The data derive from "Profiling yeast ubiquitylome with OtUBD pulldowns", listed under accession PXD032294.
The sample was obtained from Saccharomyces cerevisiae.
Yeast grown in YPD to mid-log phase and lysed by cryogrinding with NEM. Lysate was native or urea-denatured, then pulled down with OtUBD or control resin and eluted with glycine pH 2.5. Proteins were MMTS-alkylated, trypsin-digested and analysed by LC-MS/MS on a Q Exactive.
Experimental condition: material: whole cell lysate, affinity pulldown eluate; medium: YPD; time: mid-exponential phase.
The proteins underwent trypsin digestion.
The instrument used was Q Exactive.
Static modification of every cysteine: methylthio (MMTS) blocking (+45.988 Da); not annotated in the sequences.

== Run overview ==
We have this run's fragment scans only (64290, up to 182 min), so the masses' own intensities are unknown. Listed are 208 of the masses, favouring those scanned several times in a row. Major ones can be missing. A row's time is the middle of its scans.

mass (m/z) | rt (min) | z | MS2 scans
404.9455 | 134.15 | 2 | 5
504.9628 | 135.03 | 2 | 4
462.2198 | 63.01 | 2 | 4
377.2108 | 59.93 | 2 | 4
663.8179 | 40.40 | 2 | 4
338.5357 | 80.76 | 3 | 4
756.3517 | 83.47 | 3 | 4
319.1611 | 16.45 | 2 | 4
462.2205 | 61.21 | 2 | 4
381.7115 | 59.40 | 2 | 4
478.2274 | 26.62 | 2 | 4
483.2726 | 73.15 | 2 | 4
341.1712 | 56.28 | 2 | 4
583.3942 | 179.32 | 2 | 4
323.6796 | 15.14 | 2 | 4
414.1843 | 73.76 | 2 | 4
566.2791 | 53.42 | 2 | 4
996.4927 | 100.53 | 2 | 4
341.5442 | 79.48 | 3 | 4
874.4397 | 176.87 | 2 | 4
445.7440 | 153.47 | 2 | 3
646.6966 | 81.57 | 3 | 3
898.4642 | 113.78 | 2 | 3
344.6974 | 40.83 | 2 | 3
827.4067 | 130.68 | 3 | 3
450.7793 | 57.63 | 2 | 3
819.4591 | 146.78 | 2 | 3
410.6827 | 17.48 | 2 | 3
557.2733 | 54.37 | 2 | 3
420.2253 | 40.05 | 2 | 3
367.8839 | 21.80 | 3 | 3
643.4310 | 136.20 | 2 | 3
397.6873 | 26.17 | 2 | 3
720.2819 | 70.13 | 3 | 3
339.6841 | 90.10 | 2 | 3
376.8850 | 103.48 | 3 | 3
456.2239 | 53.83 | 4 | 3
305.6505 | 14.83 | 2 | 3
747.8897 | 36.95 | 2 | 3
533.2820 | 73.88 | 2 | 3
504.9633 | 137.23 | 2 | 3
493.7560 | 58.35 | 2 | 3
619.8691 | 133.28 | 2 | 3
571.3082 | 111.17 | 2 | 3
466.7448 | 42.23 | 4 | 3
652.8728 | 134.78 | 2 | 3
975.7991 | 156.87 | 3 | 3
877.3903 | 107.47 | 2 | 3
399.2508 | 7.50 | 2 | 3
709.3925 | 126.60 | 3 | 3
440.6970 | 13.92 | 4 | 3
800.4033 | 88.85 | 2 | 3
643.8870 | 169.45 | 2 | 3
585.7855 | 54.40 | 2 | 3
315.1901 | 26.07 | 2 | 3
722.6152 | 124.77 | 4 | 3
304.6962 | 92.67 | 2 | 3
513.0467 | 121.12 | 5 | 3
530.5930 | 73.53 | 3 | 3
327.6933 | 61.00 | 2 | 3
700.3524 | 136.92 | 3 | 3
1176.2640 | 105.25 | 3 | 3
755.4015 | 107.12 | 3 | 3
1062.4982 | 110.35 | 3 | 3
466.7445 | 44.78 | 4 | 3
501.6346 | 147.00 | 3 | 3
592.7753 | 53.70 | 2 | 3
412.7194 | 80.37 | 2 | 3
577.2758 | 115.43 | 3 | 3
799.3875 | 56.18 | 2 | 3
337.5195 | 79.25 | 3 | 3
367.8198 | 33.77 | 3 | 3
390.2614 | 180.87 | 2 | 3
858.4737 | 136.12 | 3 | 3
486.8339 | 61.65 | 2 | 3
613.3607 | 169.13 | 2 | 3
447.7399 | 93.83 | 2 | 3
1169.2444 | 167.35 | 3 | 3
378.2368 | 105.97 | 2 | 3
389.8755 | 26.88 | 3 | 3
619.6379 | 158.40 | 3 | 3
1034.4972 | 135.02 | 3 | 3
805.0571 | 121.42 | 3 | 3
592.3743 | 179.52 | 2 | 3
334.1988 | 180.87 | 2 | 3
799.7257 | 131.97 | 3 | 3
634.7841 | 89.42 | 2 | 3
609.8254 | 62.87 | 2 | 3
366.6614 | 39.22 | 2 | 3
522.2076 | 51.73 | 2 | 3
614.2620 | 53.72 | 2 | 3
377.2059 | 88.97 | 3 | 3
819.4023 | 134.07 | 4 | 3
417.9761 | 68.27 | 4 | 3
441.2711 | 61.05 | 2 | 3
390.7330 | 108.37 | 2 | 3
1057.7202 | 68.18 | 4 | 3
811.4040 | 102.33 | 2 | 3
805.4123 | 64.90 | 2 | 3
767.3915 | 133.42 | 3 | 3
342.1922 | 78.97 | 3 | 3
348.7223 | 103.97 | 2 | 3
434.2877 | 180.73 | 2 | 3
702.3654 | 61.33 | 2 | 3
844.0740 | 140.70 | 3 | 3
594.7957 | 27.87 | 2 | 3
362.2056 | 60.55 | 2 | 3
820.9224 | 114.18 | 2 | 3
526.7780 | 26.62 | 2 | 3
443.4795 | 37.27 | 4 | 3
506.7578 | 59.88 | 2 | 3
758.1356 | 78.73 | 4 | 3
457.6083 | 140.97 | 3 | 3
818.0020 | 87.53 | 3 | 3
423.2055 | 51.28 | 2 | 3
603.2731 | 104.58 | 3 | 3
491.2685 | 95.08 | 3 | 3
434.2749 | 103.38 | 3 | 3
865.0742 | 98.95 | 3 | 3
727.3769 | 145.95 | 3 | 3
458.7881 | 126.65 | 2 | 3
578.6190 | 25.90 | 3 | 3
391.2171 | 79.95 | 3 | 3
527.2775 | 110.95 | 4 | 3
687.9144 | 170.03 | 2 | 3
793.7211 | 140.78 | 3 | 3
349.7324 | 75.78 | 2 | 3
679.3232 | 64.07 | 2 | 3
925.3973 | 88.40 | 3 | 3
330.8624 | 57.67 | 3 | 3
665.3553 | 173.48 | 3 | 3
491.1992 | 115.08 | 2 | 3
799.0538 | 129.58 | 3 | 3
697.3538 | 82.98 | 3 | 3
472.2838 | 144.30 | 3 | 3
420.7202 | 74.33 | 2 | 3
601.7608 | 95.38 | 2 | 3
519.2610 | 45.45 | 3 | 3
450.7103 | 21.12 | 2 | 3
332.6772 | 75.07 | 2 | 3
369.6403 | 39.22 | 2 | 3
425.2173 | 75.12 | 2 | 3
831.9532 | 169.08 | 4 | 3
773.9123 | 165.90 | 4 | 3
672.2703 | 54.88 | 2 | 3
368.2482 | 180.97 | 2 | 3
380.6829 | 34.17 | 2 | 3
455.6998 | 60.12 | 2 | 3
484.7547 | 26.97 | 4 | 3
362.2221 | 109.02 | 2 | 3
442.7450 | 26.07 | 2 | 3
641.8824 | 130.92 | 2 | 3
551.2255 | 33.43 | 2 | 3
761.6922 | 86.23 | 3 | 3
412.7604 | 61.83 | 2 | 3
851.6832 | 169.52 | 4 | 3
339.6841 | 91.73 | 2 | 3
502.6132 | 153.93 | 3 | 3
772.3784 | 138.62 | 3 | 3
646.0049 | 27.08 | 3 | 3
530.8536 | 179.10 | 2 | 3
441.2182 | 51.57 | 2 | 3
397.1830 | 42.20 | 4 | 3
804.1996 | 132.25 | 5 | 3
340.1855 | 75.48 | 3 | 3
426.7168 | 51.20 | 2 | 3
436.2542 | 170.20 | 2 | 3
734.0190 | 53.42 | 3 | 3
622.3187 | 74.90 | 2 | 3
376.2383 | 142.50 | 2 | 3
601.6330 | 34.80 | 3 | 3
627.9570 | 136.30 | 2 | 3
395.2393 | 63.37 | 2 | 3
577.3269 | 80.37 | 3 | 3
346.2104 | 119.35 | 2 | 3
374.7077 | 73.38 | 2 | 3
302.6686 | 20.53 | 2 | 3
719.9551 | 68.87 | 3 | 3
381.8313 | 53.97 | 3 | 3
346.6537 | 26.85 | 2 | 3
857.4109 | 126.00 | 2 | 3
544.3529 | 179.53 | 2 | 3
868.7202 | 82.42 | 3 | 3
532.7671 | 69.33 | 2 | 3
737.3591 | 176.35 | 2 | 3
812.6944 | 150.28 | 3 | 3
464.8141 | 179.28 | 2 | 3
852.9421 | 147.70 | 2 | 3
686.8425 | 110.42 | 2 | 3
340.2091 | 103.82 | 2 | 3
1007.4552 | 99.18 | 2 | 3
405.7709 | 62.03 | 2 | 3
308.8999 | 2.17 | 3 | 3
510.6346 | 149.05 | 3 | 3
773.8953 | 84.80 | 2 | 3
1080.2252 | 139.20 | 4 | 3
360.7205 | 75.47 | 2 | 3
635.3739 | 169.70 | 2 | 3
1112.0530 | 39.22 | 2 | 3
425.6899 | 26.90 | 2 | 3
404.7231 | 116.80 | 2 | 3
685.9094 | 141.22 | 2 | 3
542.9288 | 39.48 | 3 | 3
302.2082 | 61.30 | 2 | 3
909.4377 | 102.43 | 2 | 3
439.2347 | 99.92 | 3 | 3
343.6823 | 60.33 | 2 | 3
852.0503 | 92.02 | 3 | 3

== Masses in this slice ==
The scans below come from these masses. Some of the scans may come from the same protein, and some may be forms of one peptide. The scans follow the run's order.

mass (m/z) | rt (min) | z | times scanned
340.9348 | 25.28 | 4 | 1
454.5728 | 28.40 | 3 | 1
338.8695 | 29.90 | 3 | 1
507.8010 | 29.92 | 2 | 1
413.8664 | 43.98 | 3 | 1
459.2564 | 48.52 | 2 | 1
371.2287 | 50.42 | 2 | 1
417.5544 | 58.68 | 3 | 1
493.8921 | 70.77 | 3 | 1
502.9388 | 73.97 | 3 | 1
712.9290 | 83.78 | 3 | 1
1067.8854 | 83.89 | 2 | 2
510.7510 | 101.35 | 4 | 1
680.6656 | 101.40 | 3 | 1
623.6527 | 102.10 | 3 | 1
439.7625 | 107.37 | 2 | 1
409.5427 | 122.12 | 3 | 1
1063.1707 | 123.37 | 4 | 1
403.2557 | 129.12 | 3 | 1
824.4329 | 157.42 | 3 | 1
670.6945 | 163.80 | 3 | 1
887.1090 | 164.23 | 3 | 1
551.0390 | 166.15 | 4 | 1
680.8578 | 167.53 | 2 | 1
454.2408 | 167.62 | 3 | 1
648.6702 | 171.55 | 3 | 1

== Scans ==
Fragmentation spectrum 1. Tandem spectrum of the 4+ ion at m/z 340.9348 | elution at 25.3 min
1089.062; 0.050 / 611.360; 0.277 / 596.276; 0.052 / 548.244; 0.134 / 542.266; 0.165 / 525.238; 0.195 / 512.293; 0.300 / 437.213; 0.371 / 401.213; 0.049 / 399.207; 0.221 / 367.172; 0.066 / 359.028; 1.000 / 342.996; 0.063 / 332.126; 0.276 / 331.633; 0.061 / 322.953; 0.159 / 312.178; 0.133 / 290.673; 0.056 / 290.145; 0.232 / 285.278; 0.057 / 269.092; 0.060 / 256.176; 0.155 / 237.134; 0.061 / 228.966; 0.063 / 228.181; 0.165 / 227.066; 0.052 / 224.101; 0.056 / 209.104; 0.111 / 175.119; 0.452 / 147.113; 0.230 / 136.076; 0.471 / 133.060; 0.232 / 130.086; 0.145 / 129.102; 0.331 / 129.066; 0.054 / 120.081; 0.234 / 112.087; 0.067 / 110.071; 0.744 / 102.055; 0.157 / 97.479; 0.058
Annotation: y1 +R = 175.12, y2 +H = 312.18, y3 +S = 399.21, y4 +I = 512.29, y5 +V = 611.36, b2 +RV = 256.18, b5 +NGD = 542.27, b2-NH3²⁺ = 120.08, b5-NH3 = 525.24, b6-NH3 = 596.28, b7-NH3²⁺ = 367.17, a2 = 228.18, internal AH = 209.10, internal HV = 237.13, immonium H = 110.07, immonium R-NH3 = 112.09
Plausible peptides: {"RVNGDAHVISHR": "99%"}

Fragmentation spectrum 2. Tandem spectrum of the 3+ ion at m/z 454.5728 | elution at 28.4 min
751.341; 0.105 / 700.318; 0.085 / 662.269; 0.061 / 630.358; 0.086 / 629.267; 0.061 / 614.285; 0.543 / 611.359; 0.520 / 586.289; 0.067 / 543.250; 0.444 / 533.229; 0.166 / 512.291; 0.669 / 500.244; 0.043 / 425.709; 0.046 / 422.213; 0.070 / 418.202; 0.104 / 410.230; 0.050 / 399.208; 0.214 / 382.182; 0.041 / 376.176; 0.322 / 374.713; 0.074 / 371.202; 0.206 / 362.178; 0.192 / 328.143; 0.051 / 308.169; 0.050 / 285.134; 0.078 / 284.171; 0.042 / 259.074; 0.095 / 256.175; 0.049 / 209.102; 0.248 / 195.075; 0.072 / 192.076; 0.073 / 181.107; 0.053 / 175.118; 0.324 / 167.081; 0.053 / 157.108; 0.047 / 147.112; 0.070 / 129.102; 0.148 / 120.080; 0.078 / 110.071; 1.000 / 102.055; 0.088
Relative to scan 1, this peptide measures about 0.99 Da heavier. Recurring here: that scan's b2, y1, y3, y4 and y5. Shifted by that mass: scan 1's b5 to 543.25.
Annotation: y1 +R = 175.12, y3 +SH = 399.21, y4 +I = 512.29, y5 +V = 611.36, y6²⁺ +H = 374.71, y7²⁺ +A = 410.23, b2 +RV = 256.18, b3 +N[+0.9840] = 371.20, b5 +GD = 543.25, b6 +A = 614.29, b7 +H = 751.34, b7²⁺ = 376.18, b8²⁺ +V = 425.71, y1-H2O = 157.11, y3-NH3 = 382.18, b2-NH3²⁺ = 120.08, a6 = 586.29, internal AH-CO = 181.11, internal AH = 209.10, internal AHV = 308.17, immonium H = 110.07
Plausible peptides: {"RVN[+0.9840]GDAHVISHR": "98%"}

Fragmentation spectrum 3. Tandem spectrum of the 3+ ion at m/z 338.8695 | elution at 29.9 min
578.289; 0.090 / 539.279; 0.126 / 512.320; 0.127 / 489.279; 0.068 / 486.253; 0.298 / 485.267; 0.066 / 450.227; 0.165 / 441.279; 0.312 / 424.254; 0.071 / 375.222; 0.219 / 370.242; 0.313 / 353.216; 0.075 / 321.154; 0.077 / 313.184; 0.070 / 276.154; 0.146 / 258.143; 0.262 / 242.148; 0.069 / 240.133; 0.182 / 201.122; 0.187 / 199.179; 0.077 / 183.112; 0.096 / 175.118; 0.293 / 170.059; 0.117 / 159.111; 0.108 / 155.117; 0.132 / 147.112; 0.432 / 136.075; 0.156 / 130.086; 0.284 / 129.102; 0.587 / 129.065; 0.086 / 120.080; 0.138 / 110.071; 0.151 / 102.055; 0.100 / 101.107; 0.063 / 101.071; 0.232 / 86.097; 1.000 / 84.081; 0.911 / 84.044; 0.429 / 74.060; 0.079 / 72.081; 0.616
Annotation: y1 +K = 147.11, y1²⁺ = 74.06, y2 +E = 276.15, y3 +V = 375.22, b3 +KQL = 370.24, b4 +A = 441.28, b5 +A = 512.32, y1-H2O = 129.10, y1-NH3 = 130.09, y2-H2O = 258.14, y4-H2O = 485.27, y4-NH3 = 486.25, b2-NH3 = 240.13, b2-H2O²⁺ = 120.08, b3-NH3 = 353.22, b4-NH3 = 424.25, a1 = 101.11, internal QL = 242.15, internal QLA = 313.18, immonium V = 72.08, immonium E-H2O = 84.04, immonium K-NH3 = 84.08, immonium L/I = 86.10, immonium Q = 101.07, immonium E = 102.06
Plausible peptides: {"KQLAAQVEK": "99%"}

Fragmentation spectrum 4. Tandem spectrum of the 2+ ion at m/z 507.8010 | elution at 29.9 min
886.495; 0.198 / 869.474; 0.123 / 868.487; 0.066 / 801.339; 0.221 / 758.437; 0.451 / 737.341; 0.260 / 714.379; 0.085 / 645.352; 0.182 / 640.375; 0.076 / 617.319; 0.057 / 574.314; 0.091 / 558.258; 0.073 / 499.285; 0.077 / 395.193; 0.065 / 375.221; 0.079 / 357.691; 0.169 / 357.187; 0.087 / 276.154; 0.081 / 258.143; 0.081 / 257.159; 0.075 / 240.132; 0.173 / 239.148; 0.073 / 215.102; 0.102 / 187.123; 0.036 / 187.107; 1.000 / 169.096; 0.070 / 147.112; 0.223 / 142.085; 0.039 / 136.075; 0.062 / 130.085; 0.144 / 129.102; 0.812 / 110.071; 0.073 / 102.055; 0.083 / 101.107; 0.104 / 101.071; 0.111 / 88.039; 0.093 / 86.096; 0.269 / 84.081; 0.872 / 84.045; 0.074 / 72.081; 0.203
The same neutral mass as scan 3, in a different charge state and at about the same time. Shared peaks include scan 3's y1, y2 and y3.
Annotation: y1 +K = 147.11, y2 +E = 276.15, y3 +V = 375.22, y5 +AQ = 574.31, y6 +A = 645.35, y7 +L = 758.44, y8 +Q = 886.50, b2 +KQ = 257.16, b6 = 640.38, b8 +VE = 868.49, y1-H2O = 129.10, y1-NH3 = 130.09, y2-H2O = 258.14, y8-NH3 = 869.47, b2-H2O = 239.15, b2-NH3 = 240.13, a1 = 101.11, precursor-NH3²⁺ = 499.29, immonium V = 72.08, immonium E-H2O = 84.05, immonium K-NH3 = 84.08, immonium L/I = 86.10, immonium Q = 101.07, immonium E = 102.06
Plausible peptides: {"KQLAAQVEK": "99%"}

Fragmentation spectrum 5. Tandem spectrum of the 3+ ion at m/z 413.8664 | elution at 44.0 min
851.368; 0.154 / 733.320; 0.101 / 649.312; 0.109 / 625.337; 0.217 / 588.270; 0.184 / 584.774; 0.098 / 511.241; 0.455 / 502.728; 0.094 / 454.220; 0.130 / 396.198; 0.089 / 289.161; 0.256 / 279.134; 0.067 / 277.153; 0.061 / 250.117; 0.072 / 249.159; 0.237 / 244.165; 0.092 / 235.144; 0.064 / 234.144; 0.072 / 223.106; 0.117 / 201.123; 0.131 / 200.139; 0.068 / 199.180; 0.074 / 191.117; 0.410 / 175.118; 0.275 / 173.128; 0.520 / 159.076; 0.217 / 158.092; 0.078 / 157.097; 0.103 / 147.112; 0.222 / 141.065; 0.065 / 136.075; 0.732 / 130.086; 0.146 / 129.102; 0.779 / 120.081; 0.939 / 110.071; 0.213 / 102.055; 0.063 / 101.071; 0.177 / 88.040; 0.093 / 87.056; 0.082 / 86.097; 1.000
Annotation: y1 +R = 175.12, y3 +GG = 289.16, y6 +PSN[+0.9840] = 588.27, y8²⁺ +YR = 454.22, y9²⁺ +N = 511.24, y10²⁺ +F = 584.77, y1-NH3 = 158.09, y9-NH3²⁺ = 502.73, a2 = 191.12, immonium N = 87.06, immonium F = 120.08, immonium Y = 136.08
Plausible peptides: {"AFNYRPSN[+0.9840]GGR": "95%"}

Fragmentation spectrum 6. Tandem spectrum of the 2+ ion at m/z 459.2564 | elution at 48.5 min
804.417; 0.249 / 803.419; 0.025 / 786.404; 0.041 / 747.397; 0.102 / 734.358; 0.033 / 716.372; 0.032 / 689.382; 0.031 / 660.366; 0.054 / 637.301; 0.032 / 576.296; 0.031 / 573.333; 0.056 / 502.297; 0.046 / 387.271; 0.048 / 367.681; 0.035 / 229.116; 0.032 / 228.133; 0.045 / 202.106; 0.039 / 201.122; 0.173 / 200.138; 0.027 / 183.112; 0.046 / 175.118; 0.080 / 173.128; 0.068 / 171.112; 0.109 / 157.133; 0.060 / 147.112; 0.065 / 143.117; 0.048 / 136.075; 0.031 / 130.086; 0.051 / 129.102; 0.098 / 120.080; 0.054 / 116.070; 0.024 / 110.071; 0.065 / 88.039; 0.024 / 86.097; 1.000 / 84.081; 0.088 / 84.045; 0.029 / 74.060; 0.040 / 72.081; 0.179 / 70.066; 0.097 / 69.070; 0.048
Annotation: y1 +R = 175.12, y3 +VI = 387.27, y4 +D = 502.30, y5 +A = 573.33, y6 +S = 660.37, y7 +S = 747.40, y8 +G = 804.42, b2 +IG = 171.11, y8-H2O = 786.40, a2 = 143.12, immonium V = 72.08, immonium L/I = 86.10, immonium D = 88.04
Plausible peptides: {"IGSSADVIR": "99%"}

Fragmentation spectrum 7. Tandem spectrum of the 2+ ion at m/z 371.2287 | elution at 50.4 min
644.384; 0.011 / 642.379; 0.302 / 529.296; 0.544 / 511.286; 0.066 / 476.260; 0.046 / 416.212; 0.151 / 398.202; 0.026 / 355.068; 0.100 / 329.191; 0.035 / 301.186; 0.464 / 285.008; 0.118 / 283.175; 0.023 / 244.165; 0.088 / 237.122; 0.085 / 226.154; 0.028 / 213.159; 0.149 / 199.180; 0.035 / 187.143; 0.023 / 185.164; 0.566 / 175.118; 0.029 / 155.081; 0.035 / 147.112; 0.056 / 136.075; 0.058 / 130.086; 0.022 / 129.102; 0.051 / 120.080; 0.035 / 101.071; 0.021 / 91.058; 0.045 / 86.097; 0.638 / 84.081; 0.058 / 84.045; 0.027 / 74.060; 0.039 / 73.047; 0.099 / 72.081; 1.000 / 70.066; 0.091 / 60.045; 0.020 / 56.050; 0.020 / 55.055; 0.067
Annotation: y1 +K = 147.11, y2 +P = 244.17, y3 +G = 301.19, y4 +D = 416.21, y5 +I = 529.30, y6 +L = 642.38, b2 +VL = 213.16, y1-H2O = 129.10, y1-NH3 = 130.09, y2-H2O = 226.15, y3-H2O = 283.18, y4-H2O = 398.20, y5-H2O = 511.29, a2 = 185.16, internal GP = 155.08, immonium P = 70.07, immonium V = 72.08, immonium K-NH3 = 84.08, immonium L/I = 86.10
Plausible peptides: {"VLIDGPK": "99%"}

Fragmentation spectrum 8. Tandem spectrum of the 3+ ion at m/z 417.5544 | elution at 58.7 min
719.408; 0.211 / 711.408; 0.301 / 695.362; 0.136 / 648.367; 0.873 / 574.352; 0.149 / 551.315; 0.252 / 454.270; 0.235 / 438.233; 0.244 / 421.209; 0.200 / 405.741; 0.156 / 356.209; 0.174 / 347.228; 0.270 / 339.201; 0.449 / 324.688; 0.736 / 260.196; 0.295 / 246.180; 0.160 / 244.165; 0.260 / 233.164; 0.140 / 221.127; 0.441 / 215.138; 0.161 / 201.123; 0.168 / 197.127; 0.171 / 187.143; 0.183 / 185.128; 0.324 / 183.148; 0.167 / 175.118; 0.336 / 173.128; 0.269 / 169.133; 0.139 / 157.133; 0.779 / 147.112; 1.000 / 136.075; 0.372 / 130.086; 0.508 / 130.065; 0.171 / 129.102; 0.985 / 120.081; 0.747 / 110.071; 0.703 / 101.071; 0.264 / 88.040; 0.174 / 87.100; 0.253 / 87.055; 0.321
Annotation: y1 +K = 147.11, y2 +L = 260.20, y3 +S = 347.23, y5 +NI = 574.35, y6 +H = 711.41, y6²⁺ = 356.21, y7²⁺ +V = 405.74, y8²⁺ +P = 454.27, y1-H2O = 129.10, y1-NH3 = 130.09, a1 = 87.06, immonium D = 88.04, immonium H = 110.07
Plausible peptides: {"NNDPVHNISLK": "99%"}
Looks chimeric with: IAPLQYK (2+), giving b2 = 185.13, y3 = 438.23, y4 = 551.32, y5 = 648.37, y6 = 719.41

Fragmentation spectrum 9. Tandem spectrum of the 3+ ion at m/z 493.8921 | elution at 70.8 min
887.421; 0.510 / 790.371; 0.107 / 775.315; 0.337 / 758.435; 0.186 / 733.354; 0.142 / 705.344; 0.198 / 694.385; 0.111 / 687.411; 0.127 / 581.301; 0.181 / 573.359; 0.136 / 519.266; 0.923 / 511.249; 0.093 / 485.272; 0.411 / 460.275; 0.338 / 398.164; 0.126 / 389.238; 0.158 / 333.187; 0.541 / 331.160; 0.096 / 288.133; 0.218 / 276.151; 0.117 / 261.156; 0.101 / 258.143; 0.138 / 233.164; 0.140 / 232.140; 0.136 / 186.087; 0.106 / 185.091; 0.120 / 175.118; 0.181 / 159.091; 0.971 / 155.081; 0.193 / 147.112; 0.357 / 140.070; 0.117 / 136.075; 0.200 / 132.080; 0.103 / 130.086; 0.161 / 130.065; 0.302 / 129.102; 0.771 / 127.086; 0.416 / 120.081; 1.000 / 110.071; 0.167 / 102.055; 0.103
Annotation: y1 +R = 175.12, y2 +G = 232.14, y3 +T = 333.19, y4 +W = 519.27, y5 +W = 705.34, b3 +KSD = 331.16, b7 = 775.32, immonium W = 159.09
Plausible peptides: {"KSDSQNDWWTGR": "99%"}

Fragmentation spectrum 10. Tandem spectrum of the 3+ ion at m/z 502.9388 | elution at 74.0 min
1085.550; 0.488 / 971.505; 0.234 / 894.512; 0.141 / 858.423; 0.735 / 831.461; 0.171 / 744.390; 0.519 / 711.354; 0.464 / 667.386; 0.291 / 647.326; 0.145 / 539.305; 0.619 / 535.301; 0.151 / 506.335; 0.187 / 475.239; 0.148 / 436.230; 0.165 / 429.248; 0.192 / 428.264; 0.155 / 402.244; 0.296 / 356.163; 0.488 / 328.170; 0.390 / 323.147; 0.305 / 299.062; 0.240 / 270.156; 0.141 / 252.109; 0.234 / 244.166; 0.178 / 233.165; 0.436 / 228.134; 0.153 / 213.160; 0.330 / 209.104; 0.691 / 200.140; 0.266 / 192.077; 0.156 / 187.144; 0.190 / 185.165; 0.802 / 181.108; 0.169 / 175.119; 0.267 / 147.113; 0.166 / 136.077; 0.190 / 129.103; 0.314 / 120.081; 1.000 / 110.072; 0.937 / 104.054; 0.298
Annotation: y1 +R = 175.12, y3 +NL = 402.24, y4 +H = 539.31, y4²⁺ = 270.16, y6 +GD = 711.35, y7 +F = 858.42, y8 +I = 971.51, y9 +N = 1085.55, y11²⁺ +AH = 647.33, b2 +IV = 213.16, b5 +AHN = 535.30, a2 = 185.17, internal AH-CO = 181.11, internal NI-CO = 200.14, internal AH = 209.10, internal NI = 228.13, internal HN = 252.11, internal AHN = 323.15, internal AHNI = 436.23, immonium H = 110.07, immonium F = 120.08
Plausible peptides: {"IVAHNIFGDHNLR at M+1": "99%"}

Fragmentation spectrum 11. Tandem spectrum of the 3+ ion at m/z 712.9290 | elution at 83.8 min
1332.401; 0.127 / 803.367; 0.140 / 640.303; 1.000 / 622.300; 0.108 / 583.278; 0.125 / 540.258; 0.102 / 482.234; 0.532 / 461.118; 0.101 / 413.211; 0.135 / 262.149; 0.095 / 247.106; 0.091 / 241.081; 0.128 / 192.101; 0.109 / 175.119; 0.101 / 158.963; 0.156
Annotation: y1 +R = 175.12, y2 +S = 262.15, y4 +GY = 482.23, y5 +T = 583.28, y6 +G = 640.30, y7 +Y = 803.37, b11 = 1332.40, b2-H2O = 247.11
Plausible peptides: {"YTFDDDDDDDDYGTGYSR at M+2": "90%"}

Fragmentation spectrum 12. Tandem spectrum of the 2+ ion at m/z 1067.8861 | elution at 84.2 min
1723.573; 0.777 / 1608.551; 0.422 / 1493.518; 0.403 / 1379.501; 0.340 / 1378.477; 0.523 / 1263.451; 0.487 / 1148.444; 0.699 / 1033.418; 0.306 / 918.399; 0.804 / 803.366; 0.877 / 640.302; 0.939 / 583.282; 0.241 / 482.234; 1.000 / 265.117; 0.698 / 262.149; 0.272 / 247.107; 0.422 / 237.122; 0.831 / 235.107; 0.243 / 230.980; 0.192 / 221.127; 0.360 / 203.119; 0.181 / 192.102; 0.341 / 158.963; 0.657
Annotation: y2 +SR = 262.15, y4 +GY = 482.23, y5 +T = 583.28, y6 +G = 640.30, y7 +Y = 803.37, y8 +D = 918.40, y9 +D = 1033.42, y10 +D = 1148.44, y13 +DDD = 1493.52, y14 +D = 1608.55, y15 +D = 1723.57, b2 +YT = 265.12, b2-H2O = 247.11, a2 = 237.12
Plausible peptides: {"YTFDDDDDDDDYGTGYSR": "99%"}

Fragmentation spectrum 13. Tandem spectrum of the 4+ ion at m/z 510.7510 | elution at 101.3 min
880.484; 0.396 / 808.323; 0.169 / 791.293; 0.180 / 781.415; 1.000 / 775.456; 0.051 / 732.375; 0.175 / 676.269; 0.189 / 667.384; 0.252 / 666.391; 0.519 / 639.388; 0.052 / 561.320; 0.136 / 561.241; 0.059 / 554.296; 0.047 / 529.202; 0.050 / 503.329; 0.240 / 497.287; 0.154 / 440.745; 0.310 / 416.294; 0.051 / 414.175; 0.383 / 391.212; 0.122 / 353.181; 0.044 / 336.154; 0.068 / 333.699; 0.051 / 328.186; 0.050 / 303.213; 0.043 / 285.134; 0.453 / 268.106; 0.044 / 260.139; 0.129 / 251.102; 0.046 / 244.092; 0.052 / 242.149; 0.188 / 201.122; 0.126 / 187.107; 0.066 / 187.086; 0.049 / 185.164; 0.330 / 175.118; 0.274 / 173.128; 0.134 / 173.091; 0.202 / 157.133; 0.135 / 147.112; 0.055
Annotation: y1 +R = 175.12, y2 +K = 303.21, y3 +L = 416.29, y4 +S = 503.33, y5 +Y = 666.39, y5²⁺ = 333.70, y6 +D = 781.42, y6²⁺ = 391.21, y7 +V = 880.48, y7²⁺ = 440.75, y8²⁺ +L = 497.29, y10²⁺ +GA = 561.32, b2 +FH = 285.13, b3 +E = 414.18, b4 +F = 561.24, b5 +D = 676.27, b6 +D = 791.29, internal SL-CO = 173.13, internal SL = 201.12, internal GAL = 242.15, internal DQ = 244.09, internal YS = 251.10, internal LVD = 328.19, internal HEFD = 529.20
Plausible peptides: {"FHEFDDQGALVDYSLKR": "99%"}

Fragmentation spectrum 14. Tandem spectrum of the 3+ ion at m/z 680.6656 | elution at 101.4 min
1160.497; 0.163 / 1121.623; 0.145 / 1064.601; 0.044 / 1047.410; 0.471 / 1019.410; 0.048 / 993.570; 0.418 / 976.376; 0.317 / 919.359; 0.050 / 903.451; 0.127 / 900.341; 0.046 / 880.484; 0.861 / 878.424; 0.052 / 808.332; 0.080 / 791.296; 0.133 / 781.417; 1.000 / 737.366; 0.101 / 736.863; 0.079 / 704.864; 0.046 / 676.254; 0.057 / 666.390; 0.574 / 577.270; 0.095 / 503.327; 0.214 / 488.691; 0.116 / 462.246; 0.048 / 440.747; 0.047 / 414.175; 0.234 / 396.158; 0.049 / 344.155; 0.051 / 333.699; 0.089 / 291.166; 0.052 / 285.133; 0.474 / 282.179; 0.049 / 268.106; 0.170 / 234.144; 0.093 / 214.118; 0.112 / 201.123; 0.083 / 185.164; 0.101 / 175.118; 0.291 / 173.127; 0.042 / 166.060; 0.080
The same neutral mass as scan 13, in a different charge state and at about the same time. Shared peaks include that scan's b6, y1, y4, y5, y5²⁺, y6, y7 and y7²⁺.
Annotation: y1 +R = 175.12, y4 +SLK = 503.33, y5 +Y = 666.39, y5²⁺ = 333.70, y6 +D = 781.42, y7 +V = 880.48, y7²⁺ = 440.75, y8 +L = 993.57, y9 +A = 1064.60, y10 +G = 1121.62, y15²⁺ = 878.42, b2 +FH = 285.13, b3 +E = 414.18, b6 +FDD = 791.30, b7 +Q = 919.36, b8 +G = 976.38, b8²⁺ = 488.69, b9 +A = 1047.41, b10 +L = 1160.50, a9 = 1019.41, internal SL-CO = 173.13, internal SL = 201.12
Plausible peptides: {"FHEFDDQGALVDYSLKR": "99%"}

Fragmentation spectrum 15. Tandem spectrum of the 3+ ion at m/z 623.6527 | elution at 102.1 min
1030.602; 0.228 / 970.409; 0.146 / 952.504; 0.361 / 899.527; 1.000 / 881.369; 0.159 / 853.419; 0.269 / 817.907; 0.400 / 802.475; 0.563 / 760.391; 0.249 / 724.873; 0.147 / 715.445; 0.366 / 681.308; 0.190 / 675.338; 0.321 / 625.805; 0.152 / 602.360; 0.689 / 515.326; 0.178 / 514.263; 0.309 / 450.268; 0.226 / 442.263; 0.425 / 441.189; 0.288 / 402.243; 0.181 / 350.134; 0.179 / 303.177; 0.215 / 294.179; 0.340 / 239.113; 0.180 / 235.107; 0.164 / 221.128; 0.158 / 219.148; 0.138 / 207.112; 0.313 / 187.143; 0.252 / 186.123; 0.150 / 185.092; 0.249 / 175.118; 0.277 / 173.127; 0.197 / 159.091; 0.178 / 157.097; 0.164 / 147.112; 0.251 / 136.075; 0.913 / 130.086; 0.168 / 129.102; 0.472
Annotation: y1 +R = 175.12, y3 +LN = 402.24, y4 +L = 515.33, y5 +S = 602.36, y6 +L = 715.45, y7 +S = 802.48, y8 +P = 899.53, y8²⁺ = 450.27, b2 +TH = 239.11, b6 = 681.31, b9 +MSA = 970.41, b8-H2O = 881.37, b8-H2O²⁺ = 441.19
Plausible peptides: {"THFHSAMSAPSLSLLNR": "99%"}

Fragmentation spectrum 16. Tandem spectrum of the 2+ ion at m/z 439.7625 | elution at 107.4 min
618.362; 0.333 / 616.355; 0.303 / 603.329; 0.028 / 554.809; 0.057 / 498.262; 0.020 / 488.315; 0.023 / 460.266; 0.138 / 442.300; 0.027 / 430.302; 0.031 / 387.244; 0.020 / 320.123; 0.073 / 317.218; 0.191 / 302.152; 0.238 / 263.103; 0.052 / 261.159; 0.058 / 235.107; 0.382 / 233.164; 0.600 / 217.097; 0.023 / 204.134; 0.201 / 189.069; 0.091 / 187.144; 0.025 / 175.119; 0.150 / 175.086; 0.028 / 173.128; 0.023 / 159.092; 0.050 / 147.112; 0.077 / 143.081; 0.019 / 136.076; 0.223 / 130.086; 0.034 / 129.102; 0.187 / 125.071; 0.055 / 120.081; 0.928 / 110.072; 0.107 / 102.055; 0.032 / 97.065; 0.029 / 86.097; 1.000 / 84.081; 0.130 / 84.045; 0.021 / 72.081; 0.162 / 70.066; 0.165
Annotation: y1 +K = 147.11, y2 +G = 204.13, y3 +I = 317.22, y4 +I = 430.30, y6 +GM = 618.36, b2 +FI = 261.16, y1-H2O = 129.10, y1-NH3 = 130.09, a2 = 233.16, internal GM = 189.07, internal IGM = 302.15, immonium K-NH3 = 84.08, immonium L/I = 86.10, immonium F = 120.08
Plausible peptides: {"FIGMIIGK": "99%"}

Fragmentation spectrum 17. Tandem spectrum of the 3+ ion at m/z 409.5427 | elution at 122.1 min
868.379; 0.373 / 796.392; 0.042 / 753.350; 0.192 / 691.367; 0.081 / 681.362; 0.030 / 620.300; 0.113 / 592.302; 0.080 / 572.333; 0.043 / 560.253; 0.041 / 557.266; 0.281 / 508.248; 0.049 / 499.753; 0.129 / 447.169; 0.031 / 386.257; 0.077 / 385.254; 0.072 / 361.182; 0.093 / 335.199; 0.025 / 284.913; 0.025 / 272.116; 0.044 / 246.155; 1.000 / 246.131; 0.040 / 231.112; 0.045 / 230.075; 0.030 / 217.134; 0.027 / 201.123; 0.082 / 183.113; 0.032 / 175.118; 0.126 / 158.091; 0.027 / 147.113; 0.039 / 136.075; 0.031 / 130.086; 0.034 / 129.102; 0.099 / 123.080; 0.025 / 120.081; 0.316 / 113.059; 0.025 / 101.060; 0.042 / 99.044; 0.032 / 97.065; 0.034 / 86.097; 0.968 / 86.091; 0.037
Annotation: none made
Plausible peptides: no confident match

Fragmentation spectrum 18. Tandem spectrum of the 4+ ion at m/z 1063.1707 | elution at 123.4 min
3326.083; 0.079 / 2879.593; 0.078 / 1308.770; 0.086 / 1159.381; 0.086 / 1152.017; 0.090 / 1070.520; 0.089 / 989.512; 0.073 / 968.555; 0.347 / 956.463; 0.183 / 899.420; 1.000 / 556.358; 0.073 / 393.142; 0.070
Annotation: y9 = 989.51, y17²⁺ = 899.42, y20²⁺ +NDI = 1070.52, y21²⁺ +Y = 1152.02, b10 = 1159.38, internal YND = 393.14
Plausible peptides: {"GSFDDDEDDYYDDDDYYNDIPSSFSSTDASSTRPNTR at M+2": "60%"}

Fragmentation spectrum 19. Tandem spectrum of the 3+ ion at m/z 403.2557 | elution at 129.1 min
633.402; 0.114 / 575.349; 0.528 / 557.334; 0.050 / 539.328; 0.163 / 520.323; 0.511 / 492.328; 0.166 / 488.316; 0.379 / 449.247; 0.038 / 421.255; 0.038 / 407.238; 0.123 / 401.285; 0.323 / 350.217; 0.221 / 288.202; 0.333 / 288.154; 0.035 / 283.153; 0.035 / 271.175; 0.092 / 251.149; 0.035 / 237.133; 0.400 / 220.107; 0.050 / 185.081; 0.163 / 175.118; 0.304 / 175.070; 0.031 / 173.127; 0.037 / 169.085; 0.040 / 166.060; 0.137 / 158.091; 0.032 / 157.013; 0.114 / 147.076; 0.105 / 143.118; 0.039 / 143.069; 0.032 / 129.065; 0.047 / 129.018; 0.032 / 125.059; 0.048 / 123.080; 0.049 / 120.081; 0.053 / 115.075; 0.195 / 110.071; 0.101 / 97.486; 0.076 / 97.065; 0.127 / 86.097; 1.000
Annotation: y1 +R = 175.12, y2 +L = 288.20, y3 +L = 401.29, y4 +S = 488.32, y5 +S = 575.35, b2 +VH = 237.13, b3 +I = 350.22, b5 +LG = 520.32, b6 +I = 633.40, y1-NH3 = 158.09, y2-NH3 = 271.18, y5-H2O = 557.33, y8-NH3²⁺ = 421.26, a5 = 492.33, internal SS-CO = 147.08, internal SS = 175.07, internal HI = 251.15, internal ISS = 288.15, immonium L/I = 86.10, immonium H = 110.07
Plausible peptides: {"VHILGISSLLR": "99%"}

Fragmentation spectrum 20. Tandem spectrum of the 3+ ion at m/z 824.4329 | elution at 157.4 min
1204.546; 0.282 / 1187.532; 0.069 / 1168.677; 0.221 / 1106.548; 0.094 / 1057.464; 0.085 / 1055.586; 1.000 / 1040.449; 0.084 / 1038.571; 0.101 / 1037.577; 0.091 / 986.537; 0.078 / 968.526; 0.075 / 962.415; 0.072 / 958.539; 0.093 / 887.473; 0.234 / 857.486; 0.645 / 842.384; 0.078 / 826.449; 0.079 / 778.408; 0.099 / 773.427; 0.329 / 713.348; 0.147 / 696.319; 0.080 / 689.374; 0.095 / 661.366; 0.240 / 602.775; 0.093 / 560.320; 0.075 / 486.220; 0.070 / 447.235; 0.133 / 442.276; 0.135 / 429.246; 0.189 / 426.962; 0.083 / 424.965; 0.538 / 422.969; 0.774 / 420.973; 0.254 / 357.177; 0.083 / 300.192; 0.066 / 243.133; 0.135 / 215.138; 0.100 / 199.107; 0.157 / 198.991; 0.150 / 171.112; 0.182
Annotation: y3 +NWK = 447.24, y4 +L = 560.32, y5 +T = 661.37, y7 +PV = 857.49, y7²⁺ = 429.25, y8 +T = 958.54, y9 +P = 1055.59, y10 +L = 1168.68, b2 +IE = 243.13, b3 +N = 357.18, b4 +E = 486.22, b6 +QV = 713.35, b7 +E = 842.38, b9 +TN = 1057.46, b10 +F = 1204.55, y9-H2O = 1037.58, y9-NH3 = 1038.57, b6-NH3 = 696.32, b9-NH3 = 1040.45, b10-NH3 = 1187.53, a2 = 215.14, internal PT-CO = 171.11, internal PT = 199.11
Plausible peptides: {"IENEQVETNFVLPTPVTLNWK": "99%"}

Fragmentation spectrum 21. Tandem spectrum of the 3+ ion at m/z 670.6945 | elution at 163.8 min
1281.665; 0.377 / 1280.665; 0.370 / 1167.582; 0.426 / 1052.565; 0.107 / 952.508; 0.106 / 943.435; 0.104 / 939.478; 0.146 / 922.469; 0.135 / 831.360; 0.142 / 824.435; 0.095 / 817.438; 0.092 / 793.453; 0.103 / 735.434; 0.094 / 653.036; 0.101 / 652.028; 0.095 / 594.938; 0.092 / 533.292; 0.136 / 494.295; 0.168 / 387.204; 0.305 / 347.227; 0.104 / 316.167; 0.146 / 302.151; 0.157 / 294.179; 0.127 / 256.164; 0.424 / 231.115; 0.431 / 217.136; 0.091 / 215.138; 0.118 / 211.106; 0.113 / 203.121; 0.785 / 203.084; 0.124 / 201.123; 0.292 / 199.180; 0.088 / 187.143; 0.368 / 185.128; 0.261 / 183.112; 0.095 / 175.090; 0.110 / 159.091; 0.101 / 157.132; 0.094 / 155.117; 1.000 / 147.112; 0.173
Annotation: y1 +K = 147.11, y2 +F = 294.18, y4 +SL = 494.30, y8 = 939.48, y9 +L = 1052.57, y10 +D = 1167.58, y11 +L = 1280.67, b2 +VM = 231.12, b3 +A = 302.15, a2 = 203.12, internal ALA = 256.16, internal MAL = 316.17, internal MALA = 387.20, y11 M+1 = 1281.67
Plausible peptides: {"VMALAMILDLDKSDSLFK": "99%"}

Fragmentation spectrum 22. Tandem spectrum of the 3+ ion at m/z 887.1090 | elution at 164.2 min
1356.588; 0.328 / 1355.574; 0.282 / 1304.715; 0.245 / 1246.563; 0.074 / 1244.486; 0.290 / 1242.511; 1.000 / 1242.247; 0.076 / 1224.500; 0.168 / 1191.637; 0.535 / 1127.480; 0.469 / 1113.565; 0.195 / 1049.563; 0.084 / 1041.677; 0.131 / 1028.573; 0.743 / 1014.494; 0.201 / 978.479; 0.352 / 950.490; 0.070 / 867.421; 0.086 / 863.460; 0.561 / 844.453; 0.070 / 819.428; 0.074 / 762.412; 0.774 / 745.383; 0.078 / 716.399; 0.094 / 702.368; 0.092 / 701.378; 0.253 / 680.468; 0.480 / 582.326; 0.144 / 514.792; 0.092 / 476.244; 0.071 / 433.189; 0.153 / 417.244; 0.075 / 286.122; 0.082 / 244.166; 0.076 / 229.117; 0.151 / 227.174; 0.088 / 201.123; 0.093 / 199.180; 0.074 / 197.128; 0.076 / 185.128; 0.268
Annotation: y3 +LER = 417.24, y6 +PTF = 762.41, y7 +T = 863.46, y8 +D = 978.48, y9 +C = 1127.48, y10 +D = 1242.51, b2 +LA = 185.13, b5 +AGY = 476.24, b10 = 1028.57, b10²⁺ = 514.79, b11 +Y = 1191.64, b12 +L = 1304.72, y6-NH3 = 745.38, y10-H2O = 1224.50, internal LI-CO = 199.18, internal ID-CO = 201.12, internal LI = 227.17, internal ID = 229.12
Plausible peptides: {"LAAGYKPLVDYLIDCDTPTFLER": "99%"}

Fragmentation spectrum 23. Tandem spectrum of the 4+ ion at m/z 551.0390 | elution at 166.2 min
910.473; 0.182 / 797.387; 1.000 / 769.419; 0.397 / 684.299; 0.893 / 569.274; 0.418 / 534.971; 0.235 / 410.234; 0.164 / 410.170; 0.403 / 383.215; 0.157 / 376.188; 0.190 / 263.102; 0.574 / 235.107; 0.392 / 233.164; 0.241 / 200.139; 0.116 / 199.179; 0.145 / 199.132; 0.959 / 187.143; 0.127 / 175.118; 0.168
Annotation: y1 +R = 175.12, y3 +HA = 383.22, y5 +AD = 569.27, y6 +D = 684.30, y7 +L = 797.39, y8 +L = 910.47, b7 = 769.42, b4-H2O = 410.23, internal FD-CO = 235.11, internal FD = 263.10, internal LFD = 376.19, internal FDF = 410.17
Plausible peptides: {"EKGLINNLFDFLLDADHAR": "90%"}

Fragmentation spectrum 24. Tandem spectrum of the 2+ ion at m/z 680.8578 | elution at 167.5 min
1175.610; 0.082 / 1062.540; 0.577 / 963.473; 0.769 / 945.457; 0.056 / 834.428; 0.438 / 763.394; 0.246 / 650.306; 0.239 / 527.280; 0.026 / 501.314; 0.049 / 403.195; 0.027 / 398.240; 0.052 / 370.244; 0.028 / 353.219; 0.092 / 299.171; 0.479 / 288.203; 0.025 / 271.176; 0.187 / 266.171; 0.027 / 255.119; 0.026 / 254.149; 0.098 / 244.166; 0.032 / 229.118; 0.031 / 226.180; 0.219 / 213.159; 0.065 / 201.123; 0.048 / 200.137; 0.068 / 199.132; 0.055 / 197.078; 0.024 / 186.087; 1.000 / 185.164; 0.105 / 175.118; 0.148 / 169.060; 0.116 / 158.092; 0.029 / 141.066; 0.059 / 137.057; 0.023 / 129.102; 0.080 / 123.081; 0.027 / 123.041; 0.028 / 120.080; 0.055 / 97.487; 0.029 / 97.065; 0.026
Annotation: y1 +R = 175.12, y2 +I = 288.20, y4 +NV = 501.31, y5 +C = 650.31, y6 +L = 763.39, y7 +A = 834.43, y8 +E = 963.47, y9 +V = 1062.54, b2 +AN = 186.09, b3 +I = 299.17, b4 +V = 398.24, b5 +E = 527.28, y3-NH3 = 370.24, y8-H2O = 945.46, b2-NH3 = 169.06, a2 = 158.09, a3 = 271.18, internal IV-CO = 185.16, internal VE-CO = 201.12, internal IV = 213.16, internal VE = 229.12
Plausible peptides: {"ANIVEALCNVIR": "99%"}

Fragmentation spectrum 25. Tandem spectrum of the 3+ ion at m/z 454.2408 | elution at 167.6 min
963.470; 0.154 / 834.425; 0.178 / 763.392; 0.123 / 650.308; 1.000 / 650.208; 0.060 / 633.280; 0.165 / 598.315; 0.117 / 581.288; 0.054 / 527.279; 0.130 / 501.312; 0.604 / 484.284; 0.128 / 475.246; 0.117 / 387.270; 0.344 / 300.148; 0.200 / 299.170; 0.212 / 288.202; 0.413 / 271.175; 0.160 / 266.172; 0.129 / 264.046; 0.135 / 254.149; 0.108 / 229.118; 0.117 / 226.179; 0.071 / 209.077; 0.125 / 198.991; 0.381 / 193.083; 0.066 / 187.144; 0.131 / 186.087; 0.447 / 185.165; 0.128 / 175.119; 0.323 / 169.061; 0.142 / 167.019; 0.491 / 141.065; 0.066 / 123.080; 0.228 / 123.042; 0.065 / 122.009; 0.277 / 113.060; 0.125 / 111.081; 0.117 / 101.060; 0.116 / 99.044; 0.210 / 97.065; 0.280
Same neutral mass as scan 24, in a different charge state and at about the same time. The peaks in common include scan 24's b5, y1, y2, y4, y5, y6, y7 and y8.
Annotation: y1 +R = 175.12, y2 +I = 288.20, y3 +V = 387.27, y4 +N = 501.31, y5 +C = 650.31, y6 +L = 763.39, y7 +A = 834.43, y8 +E = 963.47, b2 +AN = 186.09, b3 +I = 299.17, b5 +VE = 527.28, b6 +A = 598.32, y4-NH3 = 484.28, y5-NH3 = 633.28, b2-NH3 = 169.06, b6-NH3 = 581.29, a3 = 271.18, internal VE = 229.12, internal CN = 264.05
Plausible peptides: {"ANIVEALCNVIR": "99%"}

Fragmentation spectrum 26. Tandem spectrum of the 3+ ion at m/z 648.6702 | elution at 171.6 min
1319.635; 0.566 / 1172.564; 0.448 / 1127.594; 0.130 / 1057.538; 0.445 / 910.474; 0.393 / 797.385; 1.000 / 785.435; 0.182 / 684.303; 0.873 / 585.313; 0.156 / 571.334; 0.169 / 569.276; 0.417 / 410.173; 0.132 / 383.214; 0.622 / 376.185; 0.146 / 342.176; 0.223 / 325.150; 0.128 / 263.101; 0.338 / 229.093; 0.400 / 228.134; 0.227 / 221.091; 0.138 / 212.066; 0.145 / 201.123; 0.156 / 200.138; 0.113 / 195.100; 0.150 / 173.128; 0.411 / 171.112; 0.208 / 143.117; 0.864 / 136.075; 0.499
Relative to scan 23, this peptide measures about 257.14 Da lighter. Recurring here: that scan's y3, y5, y6, y7 and y8.
Annotation: y3 +HAR = 383.21, y5 +AD = 569.28, y6 +D = 684.30, y7 +L = 797.39, y8 +L = 910.47, y9 +F = 1057.54, y10 +D = 1172.56, y11 +F = 1319.64, b2 +GL = 171.11, a2 = 143.12, internal IN-CO = 200.14, internal IN = 228.13, internal NN = 229.09, internal FD = 263.10, internal INN = 342.18, internal LFD = 376.19
Plausible peptides: {"GLINNLFDFLLDADHAR": "99%"}

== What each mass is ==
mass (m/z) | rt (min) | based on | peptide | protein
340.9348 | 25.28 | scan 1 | RVNGDAHVISHR | CHO2
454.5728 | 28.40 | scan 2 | RVN[+0.9840]GDAHVISHR | CHO2
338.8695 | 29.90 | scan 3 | KQLAAQVEK | PGA2
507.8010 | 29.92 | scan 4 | KQLAAQVEK | PGA2
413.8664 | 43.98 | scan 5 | AFNYRPSN[+0.9840]GGR | LSB3
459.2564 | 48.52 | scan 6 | IGSSADVIR | TOM1
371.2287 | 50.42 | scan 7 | VLIDGPK | RPL14A (or a close relative)
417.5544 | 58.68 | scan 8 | NNDPVHNISLK | KAP120
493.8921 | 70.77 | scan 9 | KSDSQNDWWTGR | LSB3 (or a close relative)
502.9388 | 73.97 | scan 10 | IVAHNIFGDHNLR at M+1 | TOM1
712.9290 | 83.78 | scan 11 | YTFDDDDDDDDYGTGYSR at M+2 | LSB3
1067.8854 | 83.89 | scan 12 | YTFDDDDDDDDYGTGYSR | LSB3
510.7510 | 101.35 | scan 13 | FHEFDDQGALVDYSLKR | TOM1
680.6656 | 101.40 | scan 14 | FHEFDDQGALVDYSLKR | TOM1
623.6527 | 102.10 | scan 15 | THFHSAMSAPSLSLLNR | TOM1
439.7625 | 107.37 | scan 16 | FIGMIIGK | TOM1
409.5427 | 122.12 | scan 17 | unlabelled | -
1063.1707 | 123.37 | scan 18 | GSFDDDEDDYYDDDDYYNDIPSSFSSTDASSTRPNTR at M+2 (uncertain) | LSB3, if the peptide is right
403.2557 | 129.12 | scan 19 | VHILGISSLLR | KAP120
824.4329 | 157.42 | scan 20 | IENEQVETNFVLPTPVTLNWK | CHO2
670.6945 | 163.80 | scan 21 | VMALAMILDLDKSDSLFK | TOM1
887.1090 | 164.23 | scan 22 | LAAGYKPLVDYLIDCDTPTFLER | TOM1
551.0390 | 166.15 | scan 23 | EKGLINNLFDFLLDADHAR | TOM1
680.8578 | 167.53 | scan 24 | ANIVEALCNVIR | TOM1
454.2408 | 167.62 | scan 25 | ANIVEALCNVIR | TOM1
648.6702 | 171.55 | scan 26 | GLINNLFDFLLDADHAR | TOM1

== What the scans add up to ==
- Scans 1, 2 and 20: 2 peptides of Phosphatidylethanolamine N-methyltransferase (CHO2, P05374). These scans cover residues 659-679 and 846-857 of its 869 residues.
- Scans 5, 9, 11 and 12: 3 peptides of LAS seventeen-binding protein 3 (LSB3, P43603). These scans cover residues 215-225, 274-291 and 432-443 of its 459 residues. 1 of the peptides could also come from a close relative. Scan 18 may belong here too.
- Scans 6, 10, 13, 14, 15, 16, 21, 22, 23, 24, 25 and 26: 10 peptides of E3 ubiquitin-protein ligase TOM1 (TOM1, Q03280). These scans cover residues 15-37, 156-168, 625-643, 670-681, 1142-1159, 1571-1587, 2144-2160, 2404-2412 and 3004-3011 of its 3268 residues.
- Scans 8 and 19: 2 peptides of Importin beta-like protein KAP120 (KAP120, Q02932). These scans cover residues 901-911 and 975-985 of its 1032 residues.